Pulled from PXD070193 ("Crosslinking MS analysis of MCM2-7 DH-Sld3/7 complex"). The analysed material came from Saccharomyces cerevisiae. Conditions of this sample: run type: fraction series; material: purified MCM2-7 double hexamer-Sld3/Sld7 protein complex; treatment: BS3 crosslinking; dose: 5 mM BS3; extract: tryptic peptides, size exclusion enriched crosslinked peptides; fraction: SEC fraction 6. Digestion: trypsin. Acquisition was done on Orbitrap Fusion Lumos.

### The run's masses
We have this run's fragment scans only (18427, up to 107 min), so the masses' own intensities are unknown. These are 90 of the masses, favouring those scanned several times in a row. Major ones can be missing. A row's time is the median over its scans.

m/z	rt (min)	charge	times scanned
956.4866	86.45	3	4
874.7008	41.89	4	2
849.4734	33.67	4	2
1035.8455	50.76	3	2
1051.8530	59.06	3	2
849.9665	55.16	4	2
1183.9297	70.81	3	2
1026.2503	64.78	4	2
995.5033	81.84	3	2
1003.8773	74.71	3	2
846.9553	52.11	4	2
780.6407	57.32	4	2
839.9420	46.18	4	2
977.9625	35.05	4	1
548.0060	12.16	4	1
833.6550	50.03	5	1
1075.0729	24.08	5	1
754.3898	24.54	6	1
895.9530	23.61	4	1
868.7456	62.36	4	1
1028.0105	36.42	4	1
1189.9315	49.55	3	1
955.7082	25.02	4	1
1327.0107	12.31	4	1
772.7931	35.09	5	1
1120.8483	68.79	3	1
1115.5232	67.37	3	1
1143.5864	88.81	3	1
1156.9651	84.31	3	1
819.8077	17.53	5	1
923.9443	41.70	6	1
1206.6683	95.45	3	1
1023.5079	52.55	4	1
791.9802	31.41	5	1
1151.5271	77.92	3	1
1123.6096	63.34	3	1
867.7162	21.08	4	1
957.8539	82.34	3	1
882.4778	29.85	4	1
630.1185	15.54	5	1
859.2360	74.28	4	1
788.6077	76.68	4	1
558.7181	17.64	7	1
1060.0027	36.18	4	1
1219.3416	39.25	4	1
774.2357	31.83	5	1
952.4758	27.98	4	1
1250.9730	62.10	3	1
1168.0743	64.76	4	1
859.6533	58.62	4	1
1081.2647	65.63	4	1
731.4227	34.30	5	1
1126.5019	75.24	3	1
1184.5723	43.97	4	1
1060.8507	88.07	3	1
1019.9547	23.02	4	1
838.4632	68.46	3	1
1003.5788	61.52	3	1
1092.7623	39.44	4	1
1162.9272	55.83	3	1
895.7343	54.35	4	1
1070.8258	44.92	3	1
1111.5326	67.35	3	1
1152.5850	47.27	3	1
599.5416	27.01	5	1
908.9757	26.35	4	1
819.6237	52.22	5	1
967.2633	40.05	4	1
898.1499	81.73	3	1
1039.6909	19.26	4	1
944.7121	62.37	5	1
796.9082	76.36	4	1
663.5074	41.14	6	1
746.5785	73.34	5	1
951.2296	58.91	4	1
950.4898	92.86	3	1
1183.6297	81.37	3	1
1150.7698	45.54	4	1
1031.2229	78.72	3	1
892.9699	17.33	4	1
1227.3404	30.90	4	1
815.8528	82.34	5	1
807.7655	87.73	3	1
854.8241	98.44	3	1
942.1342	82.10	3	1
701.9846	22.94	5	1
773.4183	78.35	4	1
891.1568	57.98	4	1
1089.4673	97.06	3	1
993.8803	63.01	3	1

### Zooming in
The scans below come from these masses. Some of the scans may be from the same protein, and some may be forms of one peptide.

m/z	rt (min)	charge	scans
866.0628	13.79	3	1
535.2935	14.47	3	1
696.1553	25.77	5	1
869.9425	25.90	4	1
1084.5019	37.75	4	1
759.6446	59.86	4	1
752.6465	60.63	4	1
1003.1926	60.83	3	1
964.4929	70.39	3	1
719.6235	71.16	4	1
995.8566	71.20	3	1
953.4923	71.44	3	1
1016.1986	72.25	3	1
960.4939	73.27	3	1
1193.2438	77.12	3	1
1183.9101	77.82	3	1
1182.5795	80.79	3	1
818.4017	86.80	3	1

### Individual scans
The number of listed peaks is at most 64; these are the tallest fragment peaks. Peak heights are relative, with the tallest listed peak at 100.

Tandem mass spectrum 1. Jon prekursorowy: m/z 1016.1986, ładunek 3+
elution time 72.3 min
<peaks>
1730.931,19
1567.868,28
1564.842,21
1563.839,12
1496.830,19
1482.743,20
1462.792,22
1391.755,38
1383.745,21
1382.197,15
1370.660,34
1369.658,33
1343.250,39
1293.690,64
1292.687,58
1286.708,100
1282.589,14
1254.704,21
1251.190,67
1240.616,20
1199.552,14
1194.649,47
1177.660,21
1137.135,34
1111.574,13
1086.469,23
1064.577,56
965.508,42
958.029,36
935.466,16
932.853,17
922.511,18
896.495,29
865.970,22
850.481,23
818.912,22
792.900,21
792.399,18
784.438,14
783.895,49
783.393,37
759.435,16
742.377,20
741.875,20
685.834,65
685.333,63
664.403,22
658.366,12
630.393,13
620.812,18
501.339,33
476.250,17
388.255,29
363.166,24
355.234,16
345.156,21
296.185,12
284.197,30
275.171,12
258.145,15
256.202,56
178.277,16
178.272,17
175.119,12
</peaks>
Identified fragments:
275.17,y2 +QK
388.26,y3 +L
501.34,y4 +L
664.40,y5 +Y
850.48,y6 +W
965.51,y7 +D
1064.58,y8 +V
1177.66,y9 +I
1292.69,y10 +D
1391.76,y11 +V
1462.79,y12 +A
1563.84,y13 +T
284.20,b2 +K[Acetyl]I
355.23,b3 +A
1111.57,b10
1240.62,b11 +E
620.81,b11++
1369.66,b12 +E
685.33,b12++
1482.74,b13 +L
741.88,b13++
792.40,b14++ +T
258.15,y2-NH3
783.39,b14-H2O++
818.91,b15-H2O++
256.20,a2
685.83,b12++ 13C
742.38,b13++ 13C
783.90,b14-H2O++ 13C
792.90,b14++ 13C
1293.69,y10 13C
1370.66,b12 13C
1564.84,y13 13C
Candidate peptides:
- K[Acetyl]IAEVDREGAEELTAVDIVDWYLLQK at M+1 [fairly confident, 90%]
- [Acetyl]-KIAEVDREGAEELTAVDIVDWYLLQK at M+1 [doubtful, 10%]
Source protein: DNA replication licensing factor MCM6 (MCM6, P53091)

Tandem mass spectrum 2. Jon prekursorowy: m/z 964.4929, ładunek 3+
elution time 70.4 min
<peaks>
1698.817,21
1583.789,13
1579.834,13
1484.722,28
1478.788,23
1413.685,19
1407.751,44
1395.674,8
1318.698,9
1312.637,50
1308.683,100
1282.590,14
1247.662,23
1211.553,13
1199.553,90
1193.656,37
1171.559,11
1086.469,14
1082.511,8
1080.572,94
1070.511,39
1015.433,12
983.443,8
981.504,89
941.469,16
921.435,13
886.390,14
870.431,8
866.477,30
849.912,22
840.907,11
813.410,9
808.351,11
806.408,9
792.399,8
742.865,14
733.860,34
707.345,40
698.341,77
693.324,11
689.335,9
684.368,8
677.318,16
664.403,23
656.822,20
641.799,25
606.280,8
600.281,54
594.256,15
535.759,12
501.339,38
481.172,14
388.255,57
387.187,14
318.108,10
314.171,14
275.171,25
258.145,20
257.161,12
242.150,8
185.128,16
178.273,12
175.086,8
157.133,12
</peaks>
Identified fragments:
275.17,y2 +QK
388.26,y3 +L
501.34,y4 +L
664.40,y5 +Y
866.48,y6 +W[Oxidation]
981.50,y7 +D
1080.57,y8 +V
1193.66,y9 +I
1308.68,y10 +D
1407.75,y11 +V
1478.79,y12 +A
1579.83,y13 +T
185.13,b2 +IA
314.17,b3 +E
684.37,b6 +VDR
813.41,b7 +E
870.43,b8 +G
941.47,b9 +A
1070.51,b10 +E
535.76,b10++
1199.55,b11 +E
600.28,b11++
1312.64,b12 +L
656.82,b12++
1413.69,b13 +T
707.35,b13++
1484.72,b14 +A
742.87,b14++
1583.79,b15 +V
792.40,b15++
1698.82,b16 +D
849.91,b16++
257.16,y2-H2O
258.15,y2-NH3
1395.67,b13-H2O
698.34,b13-H2O++
733.86,b14-H2O++
840.91,b16-H2O++
157.13,a2
1171.56,a11
242.15,LQ internal
318.11,DW[Oxidation] internal
387.19,TAVD internal
481.17,DW[Oxidation]Y internal
594.26,DW[Oxidation]YL internal
Candidate peptides:
- IAEVDREGAEELTAVDIVDW[Oxidation]YLLQK [fairly confident, 90%]
Source protein: DNA replication licensing factor MCM6 (MCM6, P53091)

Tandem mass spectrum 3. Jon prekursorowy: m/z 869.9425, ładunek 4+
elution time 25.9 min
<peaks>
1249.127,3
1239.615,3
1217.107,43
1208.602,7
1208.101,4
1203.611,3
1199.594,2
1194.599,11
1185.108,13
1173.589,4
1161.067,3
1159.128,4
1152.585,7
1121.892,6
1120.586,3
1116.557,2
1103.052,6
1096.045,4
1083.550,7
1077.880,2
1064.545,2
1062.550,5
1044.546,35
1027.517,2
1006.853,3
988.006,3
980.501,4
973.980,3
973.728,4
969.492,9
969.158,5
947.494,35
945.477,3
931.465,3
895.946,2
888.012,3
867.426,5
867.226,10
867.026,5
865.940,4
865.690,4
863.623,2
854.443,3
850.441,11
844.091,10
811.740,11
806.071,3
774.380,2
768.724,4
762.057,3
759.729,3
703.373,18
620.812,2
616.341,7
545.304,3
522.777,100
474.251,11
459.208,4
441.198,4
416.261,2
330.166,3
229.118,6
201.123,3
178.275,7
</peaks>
Identified fragments:
416.26,y3 +QLR
545.30,y4 +E
616.34,y5 +A
703.37,y6 +S
850.44,y7 +F
947.49,y8 +P
474.25,y8++
1044.55,y9 +P
522.78,y9++
1173.59,y10 +E
1199.59,y20++
1249.13,y21++ +V
945.48,y24+++ +SHI
969.16,y25+++ +A
1006.85,y26+++ +L
1083.55,y28+++ +TE
1121.89,y29+++ +D
229.12,b2 +ID
330.17,b3 +T
459.21,b4 +E
867.43,b8
980.50,b9 +I
1194.60,b11 +VD
1096.05,b19++
1152.59,b20++ +I
768.72,b20+++
1217.11,b21++ +E
811.74,b21+++
844.09,b22+++ +P
1027.52,y9-NH3
441.20,b4-H2O
1208.10,b21-H2O++
1208.60,b21-NH3++
201.12,a2
865.69,precursor-NH3++++
865.94,precursor-NH3++++ 13C
969.49,y25+++ 13C
Candidate peptides:
- IDTELASHIVDLHM[Oxidation]KRDEAIEPPFSAEQLR [confident, 99%]
Source protein: DNA replication licensing factor MCM6 (MCM6, P53091)

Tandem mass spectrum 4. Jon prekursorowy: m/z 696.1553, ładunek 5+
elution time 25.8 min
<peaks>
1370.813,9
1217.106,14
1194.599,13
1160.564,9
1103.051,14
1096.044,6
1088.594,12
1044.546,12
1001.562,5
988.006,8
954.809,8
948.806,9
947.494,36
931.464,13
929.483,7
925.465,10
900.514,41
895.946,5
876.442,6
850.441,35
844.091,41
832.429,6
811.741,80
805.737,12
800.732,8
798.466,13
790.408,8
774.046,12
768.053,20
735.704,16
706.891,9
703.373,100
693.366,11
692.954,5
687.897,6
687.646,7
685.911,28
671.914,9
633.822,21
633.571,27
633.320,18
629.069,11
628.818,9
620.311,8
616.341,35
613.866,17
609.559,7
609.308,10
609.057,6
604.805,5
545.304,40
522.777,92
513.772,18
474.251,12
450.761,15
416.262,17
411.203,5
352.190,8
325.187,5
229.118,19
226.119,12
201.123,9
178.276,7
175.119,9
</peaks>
The same neutral mass as scan 3, at another charge and at about the same time. Recurring here: scan 3's y4, y5, y6, y7, y8, y8++, y9 and y9++.
Identified fragments:
175.12,y1 +R
416.26,y3 +QL
545.30,y4 +E
616.34,y5 +A
703.37,y6 +S
352.19,y6++
850.44,y7 +F
947.49,y8 +P
474.25,y8++
1044.55,y9 +P
522.78,y9++
229.12,b2 +ID
1194.60,b11
1096.04,b19++
1217.11,b21++ +IE
811.74,b21+++
844.09,b22+++ +P
876.44,b23+++ +P
925.47,b24+++ +F
832.43,y7-H2O
929.48,y8-H2O
513.77,y9-H2O++
201.12,a2
Candidate peptides:
- IDTELASHIVDLHM[Oxidation]KRDEAIEPPFSAEQLR [fairly confident, 90%]
Source protein: DNA replication licensing factor MCM6 (MCM6, P53091)

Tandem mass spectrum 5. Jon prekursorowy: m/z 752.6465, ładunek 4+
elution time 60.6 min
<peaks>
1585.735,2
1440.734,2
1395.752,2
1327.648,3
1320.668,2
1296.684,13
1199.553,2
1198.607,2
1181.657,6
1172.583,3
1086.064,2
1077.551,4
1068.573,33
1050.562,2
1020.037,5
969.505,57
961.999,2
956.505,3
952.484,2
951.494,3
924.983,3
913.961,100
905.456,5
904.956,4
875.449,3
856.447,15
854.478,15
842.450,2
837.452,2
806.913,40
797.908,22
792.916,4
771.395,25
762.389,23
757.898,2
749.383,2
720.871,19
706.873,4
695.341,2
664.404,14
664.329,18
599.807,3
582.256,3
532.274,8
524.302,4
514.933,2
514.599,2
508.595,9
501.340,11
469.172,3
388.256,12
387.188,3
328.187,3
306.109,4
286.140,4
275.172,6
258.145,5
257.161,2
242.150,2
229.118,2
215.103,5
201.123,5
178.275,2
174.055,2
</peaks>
Compared with scan 2, the neutral mass is about 116.10 Da heavier. Shared peaks include that scan's y2, y3, y4 and y5.
Identified fragments:
275.17,y2 +QK
388.26,y3 +L
501.34,y4 +L
664.40,y5 +Y
854.48,y6 +W[Trp->Kynurenin]
969.51,y7 +D
1068.57,y8 +V
1181.66,y9 +I
1296.68,y10 +D
1395.75,y11 +V
1198.61,b11
599.81,b11++
1327.65,b12 +E
664.33,b12++
1440.73,b13 +L
720.87,b13++
771.40,b14++ +T
514.60,b14+++
806.91,b15++ +A
856.45,b16++ +V
913.96,b17++ +D
1020.04,b19++ +IV
1077.55,b20++ +D
1172.58,b21++ +W[Trp->Kynurenin]
257.16,y2-H2O
258.15,y2-NH3
837.45,y6-NH3
951.49,y7-H2O
952.48,y7-NH3
1050.56,y8-H2O
762.39,b14-H2O++
797.91,b15-H2O++
904.96,b17-H2O++
905.46,b17-NH3++
962.00,b18-NH3++
201.12,EV-CO internal
215.10,VD internal
229.12,EV internal
242.15,LQ internal
286.14,AVD internal
306.11,DW[Trp->Kynurenin] internal
328.19,VDI internal
387.19,TAVD internal
469.17,DW[Trp->Kynurenin]Y internal
582.26,DW[Trp->Kynurenin]YL internal
514.93,b14+++ 13C
Candidate peptides:
- KIAEVDREGAEELTAVDIVDW[Trp->Kynurenin]YLLQK [fairly confident, 90%]
Source protein: DNA replication licensing factor MCM6 (MCM6, P53091)

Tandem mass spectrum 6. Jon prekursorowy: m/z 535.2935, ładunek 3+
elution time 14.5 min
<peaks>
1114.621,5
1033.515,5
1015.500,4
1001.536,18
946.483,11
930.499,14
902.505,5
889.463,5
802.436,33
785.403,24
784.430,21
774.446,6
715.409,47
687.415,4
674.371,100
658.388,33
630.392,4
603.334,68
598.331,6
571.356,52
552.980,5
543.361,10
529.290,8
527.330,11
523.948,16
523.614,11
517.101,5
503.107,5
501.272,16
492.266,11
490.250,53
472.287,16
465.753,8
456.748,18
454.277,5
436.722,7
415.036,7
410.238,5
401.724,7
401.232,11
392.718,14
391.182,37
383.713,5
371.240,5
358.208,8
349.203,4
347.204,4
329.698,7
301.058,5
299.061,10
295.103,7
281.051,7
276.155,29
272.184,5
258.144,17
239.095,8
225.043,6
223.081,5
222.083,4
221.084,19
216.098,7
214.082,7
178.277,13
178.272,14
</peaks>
Identified fragments:
276.16,y2 +EK
391.18,y3 +D
490.25,y4 +V
603.33,y5 +L
674.37,y6 +A
889.46,y8 +SQ
946.48,y9 +G
1033.52,y10 +S
371.24,b3 +TRL
472.29,b4 +T
571.36,b5 +V
658.39,b6 +S
329.70,b6++
715.41,b7 +G
358.21,b7++
802.44,b8 +S
401.72,b8++
930.50,b9 +Q
465.75,b9++
1001.54,b10 +A
501.27,b10++
1114.62,b11 +L
258.14,y2-H2O
436.72,y8-NH3++
1015.50,y10-H2O
454.28,b4-H2O
349.20,b7-H2O++
784.43,b8-H2O
392.72,b8-H2O++
456.75,b9-H2O++
492.27,b10-H2O++
543.36,a5
630.39,a6
687.42,a7
774.45,a8
902.51,a9
529.29,precursor-H2O+++
216.10,SQ internal
Candidate peptides:
- TRLTVSGSQALVDEK [confident, 99%]
Source protein: Topoisomerase 1-associated factor 1 (TOF1, P53840)

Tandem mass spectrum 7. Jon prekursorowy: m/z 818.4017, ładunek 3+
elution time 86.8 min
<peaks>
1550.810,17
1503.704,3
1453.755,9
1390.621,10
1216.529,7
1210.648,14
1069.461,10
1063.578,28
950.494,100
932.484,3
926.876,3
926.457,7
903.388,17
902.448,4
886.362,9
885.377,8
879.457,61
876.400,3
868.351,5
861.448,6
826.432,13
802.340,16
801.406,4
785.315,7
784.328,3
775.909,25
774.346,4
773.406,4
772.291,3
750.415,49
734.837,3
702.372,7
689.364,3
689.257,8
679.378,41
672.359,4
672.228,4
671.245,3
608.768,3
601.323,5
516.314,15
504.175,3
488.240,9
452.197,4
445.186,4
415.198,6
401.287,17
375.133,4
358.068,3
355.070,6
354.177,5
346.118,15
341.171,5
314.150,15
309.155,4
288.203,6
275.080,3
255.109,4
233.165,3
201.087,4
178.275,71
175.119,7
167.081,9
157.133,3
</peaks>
Identified fragments:
175.12,y1 +R
288.20,y2 +L
401.29,y3 +L
516.31,y4 +D
679.38,y5 +Y
750.42,y6 +A
879.46,y7 +E
950.49,y8 +A
1063.58,y9 +I
1210.65,y10 +F
861.45,y7-H2O
932.48,y8-H2O
201.09,AE internal
275.08,NC[Carbamidomethyl] internal
346.12,ANC[Carbamidomethyl] internal
375.13,C[Carbamidomethyl]VD internal
445.19,ANC[Carbamidomethyl]V internal
504.18,C[Carbamidomethyl]VDE internal
Candidate peptides:
- RANC[Carbamidomethyl]VDEITPSFIAEAYDLLR [fairly confident, 90%]
Source protein: DNA replication licensing factor MCM6 (MCM6, P53091)

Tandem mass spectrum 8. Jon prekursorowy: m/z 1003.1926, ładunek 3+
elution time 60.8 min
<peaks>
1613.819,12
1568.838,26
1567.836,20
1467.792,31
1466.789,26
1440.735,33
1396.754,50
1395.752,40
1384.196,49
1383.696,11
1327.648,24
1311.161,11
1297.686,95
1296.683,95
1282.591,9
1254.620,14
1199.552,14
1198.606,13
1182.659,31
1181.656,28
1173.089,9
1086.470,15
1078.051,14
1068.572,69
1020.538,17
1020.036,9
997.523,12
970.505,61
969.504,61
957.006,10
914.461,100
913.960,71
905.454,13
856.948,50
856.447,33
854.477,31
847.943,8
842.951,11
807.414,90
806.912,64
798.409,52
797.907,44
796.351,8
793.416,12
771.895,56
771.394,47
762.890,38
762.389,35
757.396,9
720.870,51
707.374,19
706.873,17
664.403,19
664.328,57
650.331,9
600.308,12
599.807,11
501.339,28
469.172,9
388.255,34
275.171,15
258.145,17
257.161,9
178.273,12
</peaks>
Same neutral mass as scan 5, in a different charge state and at about the same time. Recurring here: scan 5's y4, y5, y6, y7, y8, y9, y10 and y11.
Identified fragments:
275.17,y2 +QK
388.26,y3 +L
501.34,y4 +L
664.40,y5 +Y
854.48,y6 +W[Trp->Kynurenin]
969.50,y7 +D
1068.57,y8 +V
1181.66,y9 +I
1296.68,y10 +D
1395.75,y11 +V
1466.79,y12 +A
1567.84,y13 +T
1383.70,y24++
1198.61,b11
599.81,b11++
1327.65,b12 +E
664.33,b12++
1440.74,b13 +L
720.87,b13++
771.39,b14++ +T
806.91,b15++ +A
856.45,b16++ +V
913.96,b17++ +D
970.51,b18++ +I
1020.04,b19++ +V
257.16,y2-H2O
258.15,y2-NH3
762.39,b14-H2O++
797.91,b15-H2O++
905.45,b17-NH3++
997.52,precursor-NH3+++
469.17,DW[Trp->Kynurenin]Y internal
600.31,b11++ 13C
762.89,b14-H2O++ 13C
771.90,b14++ 13C
798.41,b15-H2O++ 13C
807.41,b15++ 13C
856.95,b16++ 13C
914.46,b17++ 13C
1020.54,b19++ 13C
1182.66,y9 13C
1297.69,y10 13C
1396.75,y11 13C
1467.79,y12 13C
1568.84,y13 13C
Candidate peptides:
- KIAEVDREGAEELTAVDIVDW[Trp->Kynurenin]YLLQK [fairly confident, 90%]
Source protein: DNA replication licensing factor MCM6 (MCM6, P53091)

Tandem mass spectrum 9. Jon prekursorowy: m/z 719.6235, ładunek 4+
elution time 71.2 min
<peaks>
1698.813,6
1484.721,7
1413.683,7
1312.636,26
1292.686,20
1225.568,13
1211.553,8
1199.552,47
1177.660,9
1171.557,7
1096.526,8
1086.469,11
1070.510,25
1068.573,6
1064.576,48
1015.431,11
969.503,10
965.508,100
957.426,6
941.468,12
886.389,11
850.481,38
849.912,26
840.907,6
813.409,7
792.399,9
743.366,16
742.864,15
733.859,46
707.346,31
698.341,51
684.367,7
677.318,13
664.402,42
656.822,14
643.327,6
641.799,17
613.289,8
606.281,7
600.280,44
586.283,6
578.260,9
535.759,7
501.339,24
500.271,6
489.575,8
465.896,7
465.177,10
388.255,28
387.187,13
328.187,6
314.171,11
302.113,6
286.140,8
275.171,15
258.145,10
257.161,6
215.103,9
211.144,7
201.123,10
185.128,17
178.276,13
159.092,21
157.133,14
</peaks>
Against scan 2, this peptide measures about 15.99 Da lighter. Shared peaks include scan 2's b14++, b15++, b16, b16++, y2, y3, y4 and y5. Moved by the same mass: scan 2's y6 to 850.48, y7 to 965.51, y8 to 1064.58, y9 to 1177.66, y10 to 1292.69.
Identified fragments:
275.17,y2 +QK
388.26,y3 +L
501.34,y4 +L
664.40,y5 +Y
850.48,y6 +W
965.51,y7 +D
1064.58,y8 +V
1177.66,y9 +I
1292.69,y10 +D
185.13,b2 +IA
314.17,b3 +E
684.37,b6 +VDR
813.41,b7 +E
941.47,b9 +GA
1070.51,b10 +E
535.76,b10++
1199.55,b11 +E
600.28,b11++
1312.64,b12 +L
656.82,b12++
1413.68,b13 +T
707.35,b13++
1484.72,b14 +A
742.86,b14++
792.40,b15++ +V
1698.81,b16 +D
849.91,b16++
257.16,y2-H2O
258.15,y2-NH3
698.34,b13-H2O++
733.86,b14-H2O++
840.91,b16-H2O++
157.13,a2
1171.56,a11
215.10,VD internal
286.14,AVD internal
302.11,DW internal
328.19,VDI internal
387.19,TAVD internal
465.18,DWY internal
578.26,DWYL internal
159.09,imm(W)
743.37,b14++ 13C
Candidate peptides:
- IAEVDREGAEELTAVDIVDWYLLQK [confident, 99%]
Source protein: DNA replication licensing factor MCM6 (MCM6, P53091)

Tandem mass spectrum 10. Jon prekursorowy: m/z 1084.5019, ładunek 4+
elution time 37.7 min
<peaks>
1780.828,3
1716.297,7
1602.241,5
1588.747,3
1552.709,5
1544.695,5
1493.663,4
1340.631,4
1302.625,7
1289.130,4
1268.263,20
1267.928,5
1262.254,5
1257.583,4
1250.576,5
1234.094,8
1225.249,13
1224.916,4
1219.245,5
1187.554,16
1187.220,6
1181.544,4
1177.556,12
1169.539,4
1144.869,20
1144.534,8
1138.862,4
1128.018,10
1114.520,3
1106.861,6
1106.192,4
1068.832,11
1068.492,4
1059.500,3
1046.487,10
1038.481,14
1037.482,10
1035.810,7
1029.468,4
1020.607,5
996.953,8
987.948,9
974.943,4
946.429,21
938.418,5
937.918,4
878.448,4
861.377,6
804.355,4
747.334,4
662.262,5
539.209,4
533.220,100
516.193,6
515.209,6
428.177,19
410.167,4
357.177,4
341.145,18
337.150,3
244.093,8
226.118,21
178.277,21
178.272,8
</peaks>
Identified fragments:
533.22,y5
662.26,y6 +E
878.45,b7
1250.58,b10 +NEE
1493.66,b12 +NE
747.33,b12++
804.36,b13++ +N
861.38,b14++ +N
946.43,b15++ +K[Acetyl]
996.95,b16++ +T
1046.49,b17++ +V
1128.02,b18++ +Y
1177.56,b19++ +V
1234.09,b20++ +I
1302.63,b21++ +H
1552.71,b25++
1602.24,b26++ +V
1068.49,b26+++
1106.19,b27+++ +L
1716.30,b28++ +D
1144.53,b28+++
1187.22,b29+++ +Q
1224.92,b30+++ +L
1267.93,b31+++ +E
515.21,y5-H2O
516.19,y5-NH3
937.92,b15-NH3++
987.95,b16-H2O++
1037.48,b17-H2O++
226.12,PQ internal
244.09,EN internal
341.15,PQD internal
357.18,LEN internal
428.18,PQDS internal
938.42,b15-NH3++ 13C
1068.83,b26+++ 13C
1144.87,b28+++ 13C
1187.55,b29+++ 13C
1225.25,b30+++ 13C
1268.26,b31+++ 13C
Candidate peptides:
- HNLRDLENEENENNK[Acetyl]TVYVIHPNC[Carbamidomethyl]EVLDQLEPQDSS at M+1 [fairly confident, 90%]
- HNLRDLENEENENNK[Acetyl]TVYVIHPNC[Carbamidomethyl]EVLDQ[Deamidated]LEPQDSS [doubtful, 5%]
Source protein: DNA replication licensing factor MCM6 (MCM6, P53091)

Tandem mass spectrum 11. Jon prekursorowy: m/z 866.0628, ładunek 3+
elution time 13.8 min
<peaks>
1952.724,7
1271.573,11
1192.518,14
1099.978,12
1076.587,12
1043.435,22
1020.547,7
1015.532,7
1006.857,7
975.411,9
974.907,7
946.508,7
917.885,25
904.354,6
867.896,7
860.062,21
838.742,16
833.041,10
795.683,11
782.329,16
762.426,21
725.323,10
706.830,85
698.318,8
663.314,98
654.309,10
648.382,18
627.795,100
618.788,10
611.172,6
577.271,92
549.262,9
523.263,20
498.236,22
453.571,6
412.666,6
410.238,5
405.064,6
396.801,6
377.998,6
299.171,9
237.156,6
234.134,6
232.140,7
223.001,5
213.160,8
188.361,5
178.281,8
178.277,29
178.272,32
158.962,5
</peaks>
Identified fragments:
232.14,y2 +GR
523.26,y4 +QY
725.32,y6 +SD
498.24,y8++ +NR
577.27,y10++ +GT
627.80,y11++ +T
663.31,y12++ +A
706.83,y13++ +S
782.33,y14++ +C[Trioxidation]
917.89,y17++ +PSS
974.91,y19++ +GG
1043.44,y20++ +H
1099.98,y21++ +L
1192.52,y23++ +GQ
833.04,y24+++ +L
213.16,b2 +VL
648.38,b6
762.43,b8 +GG
946.51,b10 +PS
1271.57,b13 +SC[Trioxidation]S
618.79,y11-H2O++
654.31,y12-H2O++
698.32,y13-NH3++
1015.53,b11-H2O
860.06,precursor-H2O+++
299.17,LGQ internal
975.41,y19++ 13C
Candidate peptides:
- VLGQLHGGPSSC[Trioxidation]SATGTNRSDQYGR [fairly confident, 90%]
Source protein: Protease 1 (P15636, Achromobacter lyticus), a common contaminant

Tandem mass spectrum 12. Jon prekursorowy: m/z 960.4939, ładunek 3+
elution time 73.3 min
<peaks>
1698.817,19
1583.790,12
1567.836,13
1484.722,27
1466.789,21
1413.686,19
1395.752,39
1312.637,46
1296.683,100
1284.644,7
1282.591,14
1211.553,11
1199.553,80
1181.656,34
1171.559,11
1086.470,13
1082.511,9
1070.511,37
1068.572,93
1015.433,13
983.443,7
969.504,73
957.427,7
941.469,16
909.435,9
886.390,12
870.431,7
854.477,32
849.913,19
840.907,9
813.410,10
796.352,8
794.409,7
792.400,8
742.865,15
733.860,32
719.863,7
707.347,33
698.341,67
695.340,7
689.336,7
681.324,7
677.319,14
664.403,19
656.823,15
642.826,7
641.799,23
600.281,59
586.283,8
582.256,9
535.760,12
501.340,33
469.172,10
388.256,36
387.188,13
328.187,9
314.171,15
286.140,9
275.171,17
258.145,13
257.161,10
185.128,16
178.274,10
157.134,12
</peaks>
Compared with scan 9, this peptide measures about 3.99 Da heavier. The peaks in common include that scan's b14++, b15++, b16, b16++, y2, y3, y4 and y5. Moved by the same mass: scan 9's y6 to 854.48, y7 to 969.50, y8 to 1068.57, y9 to 1181.66, y10 to 1296.68.
Identified fragments:
275.17,y2 +QK
388.26,y3 +L
501.34,y4 +L
664.40,y5 +Y
854.48,y6 +W[Trp->Kynurenin]
969.50,y7 +D
1068.57,y8 +V
1181.66,y9 +I
1296.68,y10 +D
1395.75,y11 +V
1466.79,y12 +A
1567.84,y13 +T
185.13,b2 +IA
314.17,b3 +E
813.41,b7
870.43,b8 +G
941.47,b9 +A
1070.51,b10 +E
535.76,b10++
1199.55,b11 +E
600.28,b11++
1312.64,b12 +L
656.82,b12++
1413.69,b13 +T
707.35,b13++
1484.72,b14 +A
742.87,b14++
1583.79,b15 +V
792.40,b15++
1698.82,b16 +D
849.91,b16++
257.16,y2-H2O
258.15,y2-NH3
698.34,b13-H2O++
733.86,b14-H2O++
840.91,b16-H2O++
157.13,a2
1171.56,a11
1284.64,a12
286.14,AVD internal
328.19,VDI internal
387.19,TAVD internal
469.17,DW[Trp->Kynurenin]Y internal
582.26,DW[Trp->Kynurenin]YL internal
Candidate peptides:
- IAEVDREGAEELTAVDIVDW[Trp->Kynurenin]YLLQK [fairly confident, 90%]
Source protein: DNA replication licensing factor MCM6 (MCM6, P53091)

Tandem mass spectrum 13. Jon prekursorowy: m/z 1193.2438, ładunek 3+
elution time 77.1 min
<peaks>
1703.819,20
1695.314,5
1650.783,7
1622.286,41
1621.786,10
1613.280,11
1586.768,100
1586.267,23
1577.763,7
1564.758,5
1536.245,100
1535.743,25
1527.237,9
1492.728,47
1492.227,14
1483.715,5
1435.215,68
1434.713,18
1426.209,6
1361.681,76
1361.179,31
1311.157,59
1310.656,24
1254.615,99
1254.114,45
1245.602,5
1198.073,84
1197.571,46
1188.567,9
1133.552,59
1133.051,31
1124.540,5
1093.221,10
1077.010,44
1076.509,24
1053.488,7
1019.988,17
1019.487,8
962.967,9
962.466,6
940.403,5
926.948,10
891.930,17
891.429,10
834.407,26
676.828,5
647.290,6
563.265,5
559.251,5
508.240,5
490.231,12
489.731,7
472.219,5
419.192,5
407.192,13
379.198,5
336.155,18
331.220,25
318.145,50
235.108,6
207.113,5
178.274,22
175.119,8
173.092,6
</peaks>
Identified fragments:
175.12,y1 +R
331.22,y2 +R
489.73,y7++
563.27,y8++ +F
676.83,y10++ +NL
834.41,y13++ +PAF
891.43,y14++ +N
926.95,y15++ +A
962.47,y16++ +A
1019.49,y17++ +N
1076.51,y18++ +N
1133.05,y19++ +L
1197.57,y20++ +E
1254.11,y21++ +L
1310.66,y22++ +L
1361.18,y23++ +T
1434.71,y24++ +F
1492.23,y25++ +D
1535.74,y26++ +S
1586.27,y27++ +T
1621.79,y28++ +A
173.09,b2 +AT
336.16,b3 +Y
407.19,b4 +A
508.24,b5 +T
647.29,y4-NH3
1650.78,y13-NH3
1124.54,y19-NH3++
1188.57,y20-H2O++
1245.60,y21-NH3++
1426.21,y24-NH3++
1483.72,y25-NH3++
1527.24,y26-NH3++
1577.76,y27-NH3++
1613.28,y28-NH3++
318.15,b3-H2O
490.23,b5-H2O
940.40,b9-H2O
1053.49,b10-H2O
379.20,a4
891.93,y14++ 13C
962.97,y16++ 13C
1019.99,y17++ 13C
1077.01,y18++ 13C
1133.55,y19++ 13C
1198.07,y20++ 13C
1254.62,y21++ 13C
1311.16,y22++ 13C
1361.68,y23++ 13C
1492.73,y25++ 13C
Candidate peptides:
- ATYATSDFTLLELNNAANPAFNLFWAGW[Dioxidation]DRR [tentative, 60%]
- ATYATSDFTLLELNNAANPAFNLFW[Dioxidation]AGWDRR [doubtful, 30%]
Source protein: Protease 1 (P15636, Achromobacter lyticus), a common contaminant

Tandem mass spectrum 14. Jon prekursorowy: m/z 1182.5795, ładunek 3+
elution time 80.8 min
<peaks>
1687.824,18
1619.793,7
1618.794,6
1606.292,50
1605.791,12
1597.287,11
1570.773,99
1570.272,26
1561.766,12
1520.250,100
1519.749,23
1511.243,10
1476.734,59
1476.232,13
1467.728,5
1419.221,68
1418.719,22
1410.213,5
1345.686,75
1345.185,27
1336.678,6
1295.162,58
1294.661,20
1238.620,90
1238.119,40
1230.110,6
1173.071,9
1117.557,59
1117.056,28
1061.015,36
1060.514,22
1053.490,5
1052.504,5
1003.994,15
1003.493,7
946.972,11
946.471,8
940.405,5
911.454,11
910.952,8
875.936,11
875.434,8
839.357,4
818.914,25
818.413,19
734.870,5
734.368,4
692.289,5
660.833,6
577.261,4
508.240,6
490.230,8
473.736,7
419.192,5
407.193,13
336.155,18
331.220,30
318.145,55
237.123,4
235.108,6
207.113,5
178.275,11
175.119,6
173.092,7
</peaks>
Identified fragments:
175.12,y1 +R
331.22,y2 +R
946.47,y7
473.74,y7++
660.83,y10++ +NLF
1467.73,y11 +F
734.37,y11++
818.41,y13++ +PA
875.43,y14++ +N
910.95,y15++ +A
1003.49,y17++ +NA
1060.51,y18++ +N
1117.06,y19++ +L
1238.12,y21++ +LE
1294.66,y22++ +L
1345.19,y23++ +T
1418.72,y24++ +F
1476.23,y25++ +D
1519.75,y26++ +S
1570.27,y27++ +T
1605.79,y28++ +A
173.09,b2 +AT
336.16,b3 +Y
407.19,b4 +A
508.24,b5 +T
1618.79,y13-NH3
1173.07,y20-NH3++
1336.68,y23-NH3++
1410.21,y24-NH3++
1511.24,y26-NH3++
1561.77,y27-NH3++
1597.29,y28-NH3++
318.15,b3-H2O
490.23,b5-H2O
577.26,b6-H2O
692.29,b7-H2O
839.36,b8-H2O
940.41,b9-H2O
1053.49,b10-H2O
734.87,y11++ 13C
818.91,y13++ 13C
875.94,y14++ 13C
911.45,y15++ 13C
1003.99,y17++ 13C
1061.02,y18++ 13C
1117.56,y19++ 13C
1238.62,y21++ 13C
1295.16,y22++ 13C
1345.69,y23++ 13C
1419.22,y24++ 13C
1619.79,y13-NH3 13C
Candidate peptides:
- ATYATSDFTLLELNNAANPAFNLFWAGWDRR [confident, 99%]
Source protein: Protease 1 (P15636, Achromobacter lyticus), a common contaminant

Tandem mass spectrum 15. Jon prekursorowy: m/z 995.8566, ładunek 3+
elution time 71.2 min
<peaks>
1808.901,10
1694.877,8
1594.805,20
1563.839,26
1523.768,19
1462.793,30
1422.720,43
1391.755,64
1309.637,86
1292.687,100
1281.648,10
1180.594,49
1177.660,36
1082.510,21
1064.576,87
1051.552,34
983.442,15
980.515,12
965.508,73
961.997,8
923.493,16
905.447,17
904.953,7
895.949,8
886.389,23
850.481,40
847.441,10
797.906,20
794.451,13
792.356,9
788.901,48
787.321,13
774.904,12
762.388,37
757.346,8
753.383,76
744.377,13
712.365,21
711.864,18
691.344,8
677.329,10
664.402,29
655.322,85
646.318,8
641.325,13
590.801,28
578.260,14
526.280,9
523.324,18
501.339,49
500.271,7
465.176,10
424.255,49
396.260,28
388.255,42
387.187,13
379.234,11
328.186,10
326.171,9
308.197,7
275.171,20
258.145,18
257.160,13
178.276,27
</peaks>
Against scan 8, this peptide measures about 22.01 Da lighter. Recurring here: that scan's y2, y3, y4 and y5.
Identified fragments:
275.17,y2 +QK
388.26,y3 +L
501.34,y4 +L
664.40,y5 +Y
850.48,y6 +W
965.51,y7 +D
1064.58,y8 +V
1177.66,y9 +I
1292.69,y10 +D
1391.76,y11 +V
1462.79,y12 +A
1563.84,y13 +T
1281.65,y22++
424.26,b4
523.32,b5 +V
794.45,b7 +DR
923.49,b8 +E
980.52,b9 +G
1051.55,b10 +A
526.28,b10++
1180.59,b11 +E
590.80,b11++
1309.64,b12 +E
655.32,b12++
1422.72,b13 +L
711.86,b13++
1523.77,b14 +T
762.39,b14++
1594.81,b15 +A
797.91,b15++
847.44,b16++ +V
1808.90,b17 +D
904.95,b17++
257.16,y2-H2O
258.15,y2-NH3
646.32,b12-H2O++
753.38,b14-H2O++
788.90,b15-H2O++
895.95,b17-H2O++
396.26,a4
328.19,VDI internal
387.19,TAVD internal
465.18,DWY internal
578.26,DWYL internal
712.37,b13++ 13C
Candidate peptides:
- KIAE[Dehydrated]VDREGAEELTAVDIVDWYLLQK [leaning, 80%]
Source protein: DNA replication licensing factor MCM6 (MCM6, P53091), if the peptide is right

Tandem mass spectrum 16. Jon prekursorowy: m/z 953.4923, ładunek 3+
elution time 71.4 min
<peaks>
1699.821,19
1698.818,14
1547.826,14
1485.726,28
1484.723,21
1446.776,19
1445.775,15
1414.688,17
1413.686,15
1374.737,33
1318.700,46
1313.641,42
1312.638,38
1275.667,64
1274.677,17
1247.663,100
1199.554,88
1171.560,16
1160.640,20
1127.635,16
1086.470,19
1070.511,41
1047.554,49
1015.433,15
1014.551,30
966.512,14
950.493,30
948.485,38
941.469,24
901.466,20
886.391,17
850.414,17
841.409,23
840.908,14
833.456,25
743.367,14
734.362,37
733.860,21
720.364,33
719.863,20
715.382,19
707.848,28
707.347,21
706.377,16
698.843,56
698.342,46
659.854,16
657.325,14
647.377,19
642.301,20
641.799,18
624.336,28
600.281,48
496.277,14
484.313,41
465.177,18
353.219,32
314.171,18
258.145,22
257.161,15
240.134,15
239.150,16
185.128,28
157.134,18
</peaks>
Identified fragments:
258.15,y2 +Q[Ammonia-loss]K
484.31,y4 +LL
647.38,y5 +Y
833.46,y6 +W
948.49,y7 +D
1047.55,y8 +V
1160.64,y9 +I
1275.67,y10 +D
1374.74,y11 +V
1445.78,y12 +A
185.13,b2 +IA
314.17,b3 +E
941.47,b9
1070.51,b10 +E
1199.55,b11 +E
600.28,b11++
1312.64,b12 +L
1413.69,b13 +T
707.35,b13++
1484.72,b14 +A
1698.82,b16 +VD
240.13,y2-H2O
353.22,y3-H2O
950.49,y16-H2O++
698.34,b13-H2O++
733.86,b14-H2O++
840.91,b16-H2O++
157.13,a2
1171.56,a11
465.18,DWY internal
698.84,b13-H2O++ 13C
707.85,b13++ 13C
734.36,b14-H2O++ 13C
841.41,b16-H2O++ 13C
1313.64,b12 13C
1414.69,b13 13C
1446.78,y12 13C
1485.73,b14 13C
1699.82,b16 13C
Candidate peptides:
- IAEVDREGAEELTAVDIVDWYLLQ[Ammonia-loss]K [tentative, 40%]
Source protein: DNA replication licensing factor MCM6 (MCM6, P53091), if the peptide is right

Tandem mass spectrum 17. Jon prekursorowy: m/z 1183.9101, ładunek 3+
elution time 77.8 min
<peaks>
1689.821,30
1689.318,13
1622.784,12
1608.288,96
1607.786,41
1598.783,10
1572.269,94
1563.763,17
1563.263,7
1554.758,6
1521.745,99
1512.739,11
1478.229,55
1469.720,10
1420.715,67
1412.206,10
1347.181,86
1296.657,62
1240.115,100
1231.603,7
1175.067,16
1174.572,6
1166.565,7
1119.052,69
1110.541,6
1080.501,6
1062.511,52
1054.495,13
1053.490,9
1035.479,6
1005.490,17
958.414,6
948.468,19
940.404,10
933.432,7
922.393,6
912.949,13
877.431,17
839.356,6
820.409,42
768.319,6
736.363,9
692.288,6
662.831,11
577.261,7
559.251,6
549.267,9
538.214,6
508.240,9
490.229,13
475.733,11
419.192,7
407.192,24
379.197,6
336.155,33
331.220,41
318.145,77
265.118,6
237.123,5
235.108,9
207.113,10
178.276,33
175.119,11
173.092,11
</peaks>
Identified fragments:
175.12,y1 +R
331.22,y2 +R
475.73,y7++
549.27,y8++ +F
662.83,y10++ +NL
736.36,y11++ +F
820.41,y13++ +PA
877.43,y14++ +N
912.95,y15++ +A
948.47,y16++ +A
1005.49,y17++ +N
1062.51,y18++ +N
1119.05,y19++ +L
1240.12,y21++ +LE
1296.66,y22++ +L
1347.18,y23++ +T
1420.72,y24++ +F
1478.23,y25++ +D
1521.75,y26++ +S
1572.27,y27++ +T
1607.79,y28++ +A
1689.32,y29++ +Y
173.09,b2 +AT
336.16,b3 +Y
407.19,b4 +A
508.24,b5 +T
958.41,b9
933.43,y7-NH3
1080.50,y8-NH3
1622.78,y13-NH3
1110.54,y19-NH3++
1174.57,y20-H2O++
1175.07,y20-NH3++
1231.60,y21-NH3++
1412.21,y24-NH3++
1469.72,y25-NH3++
1512.74,y26-H2O++
1563.26,y27-H2O++
1563.76,y27-NH3++
1598.78,y28-H2O++
318.15,b3-H2O
490.23,b5-H2O
577.26,b6-H2O
692.29,b7-H2O
839.36,b8-H2O
940.40,b9-H2O
1053.49,b10-H2O
1166.57,b11-H2O
379.20,a4
207.11,YA-CO internal
235.11,YA internal
237.12,TY-CO internal
265.12,TY internal
1608.29,y28++ 13C
1689.82,y29++ 13C
Candidate peptides:
- ATYATSDFTLLELNNAANPAFNLFWAGW[Trp->Kynurenin]DRR [tentative, 45%]
- ATYATSDFTLLELNNAANPAFNLFW[Trp->Kynurenin]AGWDRR [tentative, 45%]
Source protein: Protease 1 (P15636, Achromobacter lyticus), a common contaminant

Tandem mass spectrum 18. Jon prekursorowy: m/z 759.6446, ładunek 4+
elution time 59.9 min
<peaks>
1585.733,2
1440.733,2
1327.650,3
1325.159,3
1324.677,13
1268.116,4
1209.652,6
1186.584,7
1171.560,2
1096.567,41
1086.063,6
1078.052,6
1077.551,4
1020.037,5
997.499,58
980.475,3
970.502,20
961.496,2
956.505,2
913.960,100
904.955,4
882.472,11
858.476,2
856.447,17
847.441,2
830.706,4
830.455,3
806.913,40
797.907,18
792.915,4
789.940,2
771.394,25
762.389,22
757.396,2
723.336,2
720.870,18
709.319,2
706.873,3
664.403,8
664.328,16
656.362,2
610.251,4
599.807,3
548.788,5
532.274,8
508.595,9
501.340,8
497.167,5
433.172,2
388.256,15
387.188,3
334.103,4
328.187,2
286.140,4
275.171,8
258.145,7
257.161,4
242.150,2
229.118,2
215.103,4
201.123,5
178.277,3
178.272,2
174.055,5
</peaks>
Against scan 5, this peptide measures about 27.99 Da heavier. Recurring here: scan 5's b16++, b17++, b19++, b20++, y2, y3, y4 and y5. Shifted by that mass, divided by the ion's charge: scan 5's b21++ to 1186.58, y6 to 882.47, y7 to 997.50, y8 to 1096.57, y9 to 1209.65.
Identified fragments:
275.17,y2 +QK
388.26,y3 +L
501.34,y4 +L
664.40,y5 +Y
882.47,y6 +W[Dioxidation]
997.50,y7 +D
1096.57,y8 +V
548.79,y8++
1209.65,y9 +I
1324.68,y10 +D
656.36,b6
599.81,b11++
1327.65,b12 +E
664.33,b12++
1440.73,b13 +L
720.87,b13++
771.39,b14++ +T
806.91,b15++ +A
856.45,b16++ +V
913.96,b17++ +D
970.50,b18++ +I
1020.04,b19++ +V
1077.55,b20++ +D
1186.58,b21++ +W[Dioxidation]
1268.12,b22++ +Y
257.16,y2-H2O
258.15,y2-NH3
980.48,y7-NH3
762.39,b14-H2O++
797.91,b15-H2O++
847.44,b16-H2O++
904.96,b17-H2O++
961.50,b18-H2O++
201.12,EV-CO internal
215.10,VD internal
229.12,EV internal
242.15,LQ internal
286.14,AVD internal
328.19,VDI internal
334.10,DW[Dioxidation] internal
387.19,TAVD internal
433.17,VDW[Dioxidation] internal
497.17,DW[Dioxidation]Y internal
610.25,DW[Dioxidation]YL internal
1078.05,b20++ 13C
Candidate peptides:
- KIAEVDREGAEELTAVDIVDW[Dioxidation]YLLQK [fairly confident, 90%]
Source protein: DNA replication licensing factor MCM6 (MCM6, P53091)

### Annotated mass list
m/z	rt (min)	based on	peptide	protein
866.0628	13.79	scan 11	VLGQLHGGPSSC[Trioxidation]SATGTNRSDQYGR	Protease 1 (P15636) of Achromobacter lyticus, a contaminant
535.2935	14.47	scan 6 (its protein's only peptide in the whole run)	TRLTVSGSQALVDEK	TOF1 (rests on one peptide)
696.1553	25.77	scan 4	IDTELASHIVDLHM[Oxidation]KRDEAIEPPFSAEQLR	MCM6
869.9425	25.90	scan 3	IDTELASHIVDLHM[Oxidation]KRDEAIEPPFSAEQLR	MCM6
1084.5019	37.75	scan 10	HNLRDLENEENENNK[Acetyl]TVYVIHPNC[Carbamidomethyl]EVLDQLEPQDSS at M+1	MCM6
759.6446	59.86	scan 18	KIAEVDREGAEELTAVDIVDW[Dioxidation]YLLQK	MCM6
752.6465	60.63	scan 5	KIAEVDREGAEELTAVDIVDW[Trp->Kynurenin]YLLQK	MCM6
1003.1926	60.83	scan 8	KIAEVDREGAEELTAVDIVDW[Trp->Kynurenin]YLLQK	MCM6
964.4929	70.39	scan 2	IAEVDREGAEELTAVDIVDW[Oxidation]YLLQK	MCM6
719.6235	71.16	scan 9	IAEVDREGAEELTAVDIVDWYLLQK	MCM6
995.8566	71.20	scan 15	KIAE[Dehydrated]VDREGAEELTAVDIVDWYLLQK (uncertain)	MCM6, if the peptide is right
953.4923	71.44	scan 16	IAEVDREGAEELTAVDIVDWYLLQ[Ammonia-loss]K (only a guess)	MCM6, if the peptide is right
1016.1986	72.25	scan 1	K[Acetyl]IAEVDREGAEELTAVDIVDWYLLQK at M+1 (site uncertain)	MCM6
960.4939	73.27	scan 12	IAEVDREGAEELTAVDIVDW[Trp->Kynurenin]YLLQK	MCM6
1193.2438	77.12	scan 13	ATYATSDFTLLELNNAANPAFNLFWAGW[Dioxidation]DRR (site uncertain)	Protease 1 (P15636) of Achromobacter lyticus, a contaminant
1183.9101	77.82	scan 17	ATYATSDFTLLELNNAANPAFNLFWAGW[Trp->Kynurenin]DRR (site uncertain)	Protease 1 (P15636) of Achromobacter lyticus, a contaminant
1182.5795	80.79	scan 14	ATYATSDFTLLELNNAANPAFNLFWAGWDRR	Protease 1 (P15636) of Achromobacter lyticus, a contaminant
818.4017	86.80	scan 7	RANC[Carbamidomethyl]VDEITPSFIAEAYDLLR	MCM6

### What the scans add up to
- Scans 1, 2, 3, 4, 5, 7, 8, 9, 10, 12 and 18: 5 peptides of DNA replication licensing factor MCM6 (MCM6, P53091). These scans cover residues 723-752, 812-832, 919-944 and 982-1017 of its 1017 residues. Scans 15 and 16 may belong here too.
- Scans 11, 13, 14 and 17: 2 peptides of Protease 1 (P15636, Achromobacter lyticus), a common contaminant. These scans cover residues 312-342 and 410-434 of its 653 residues.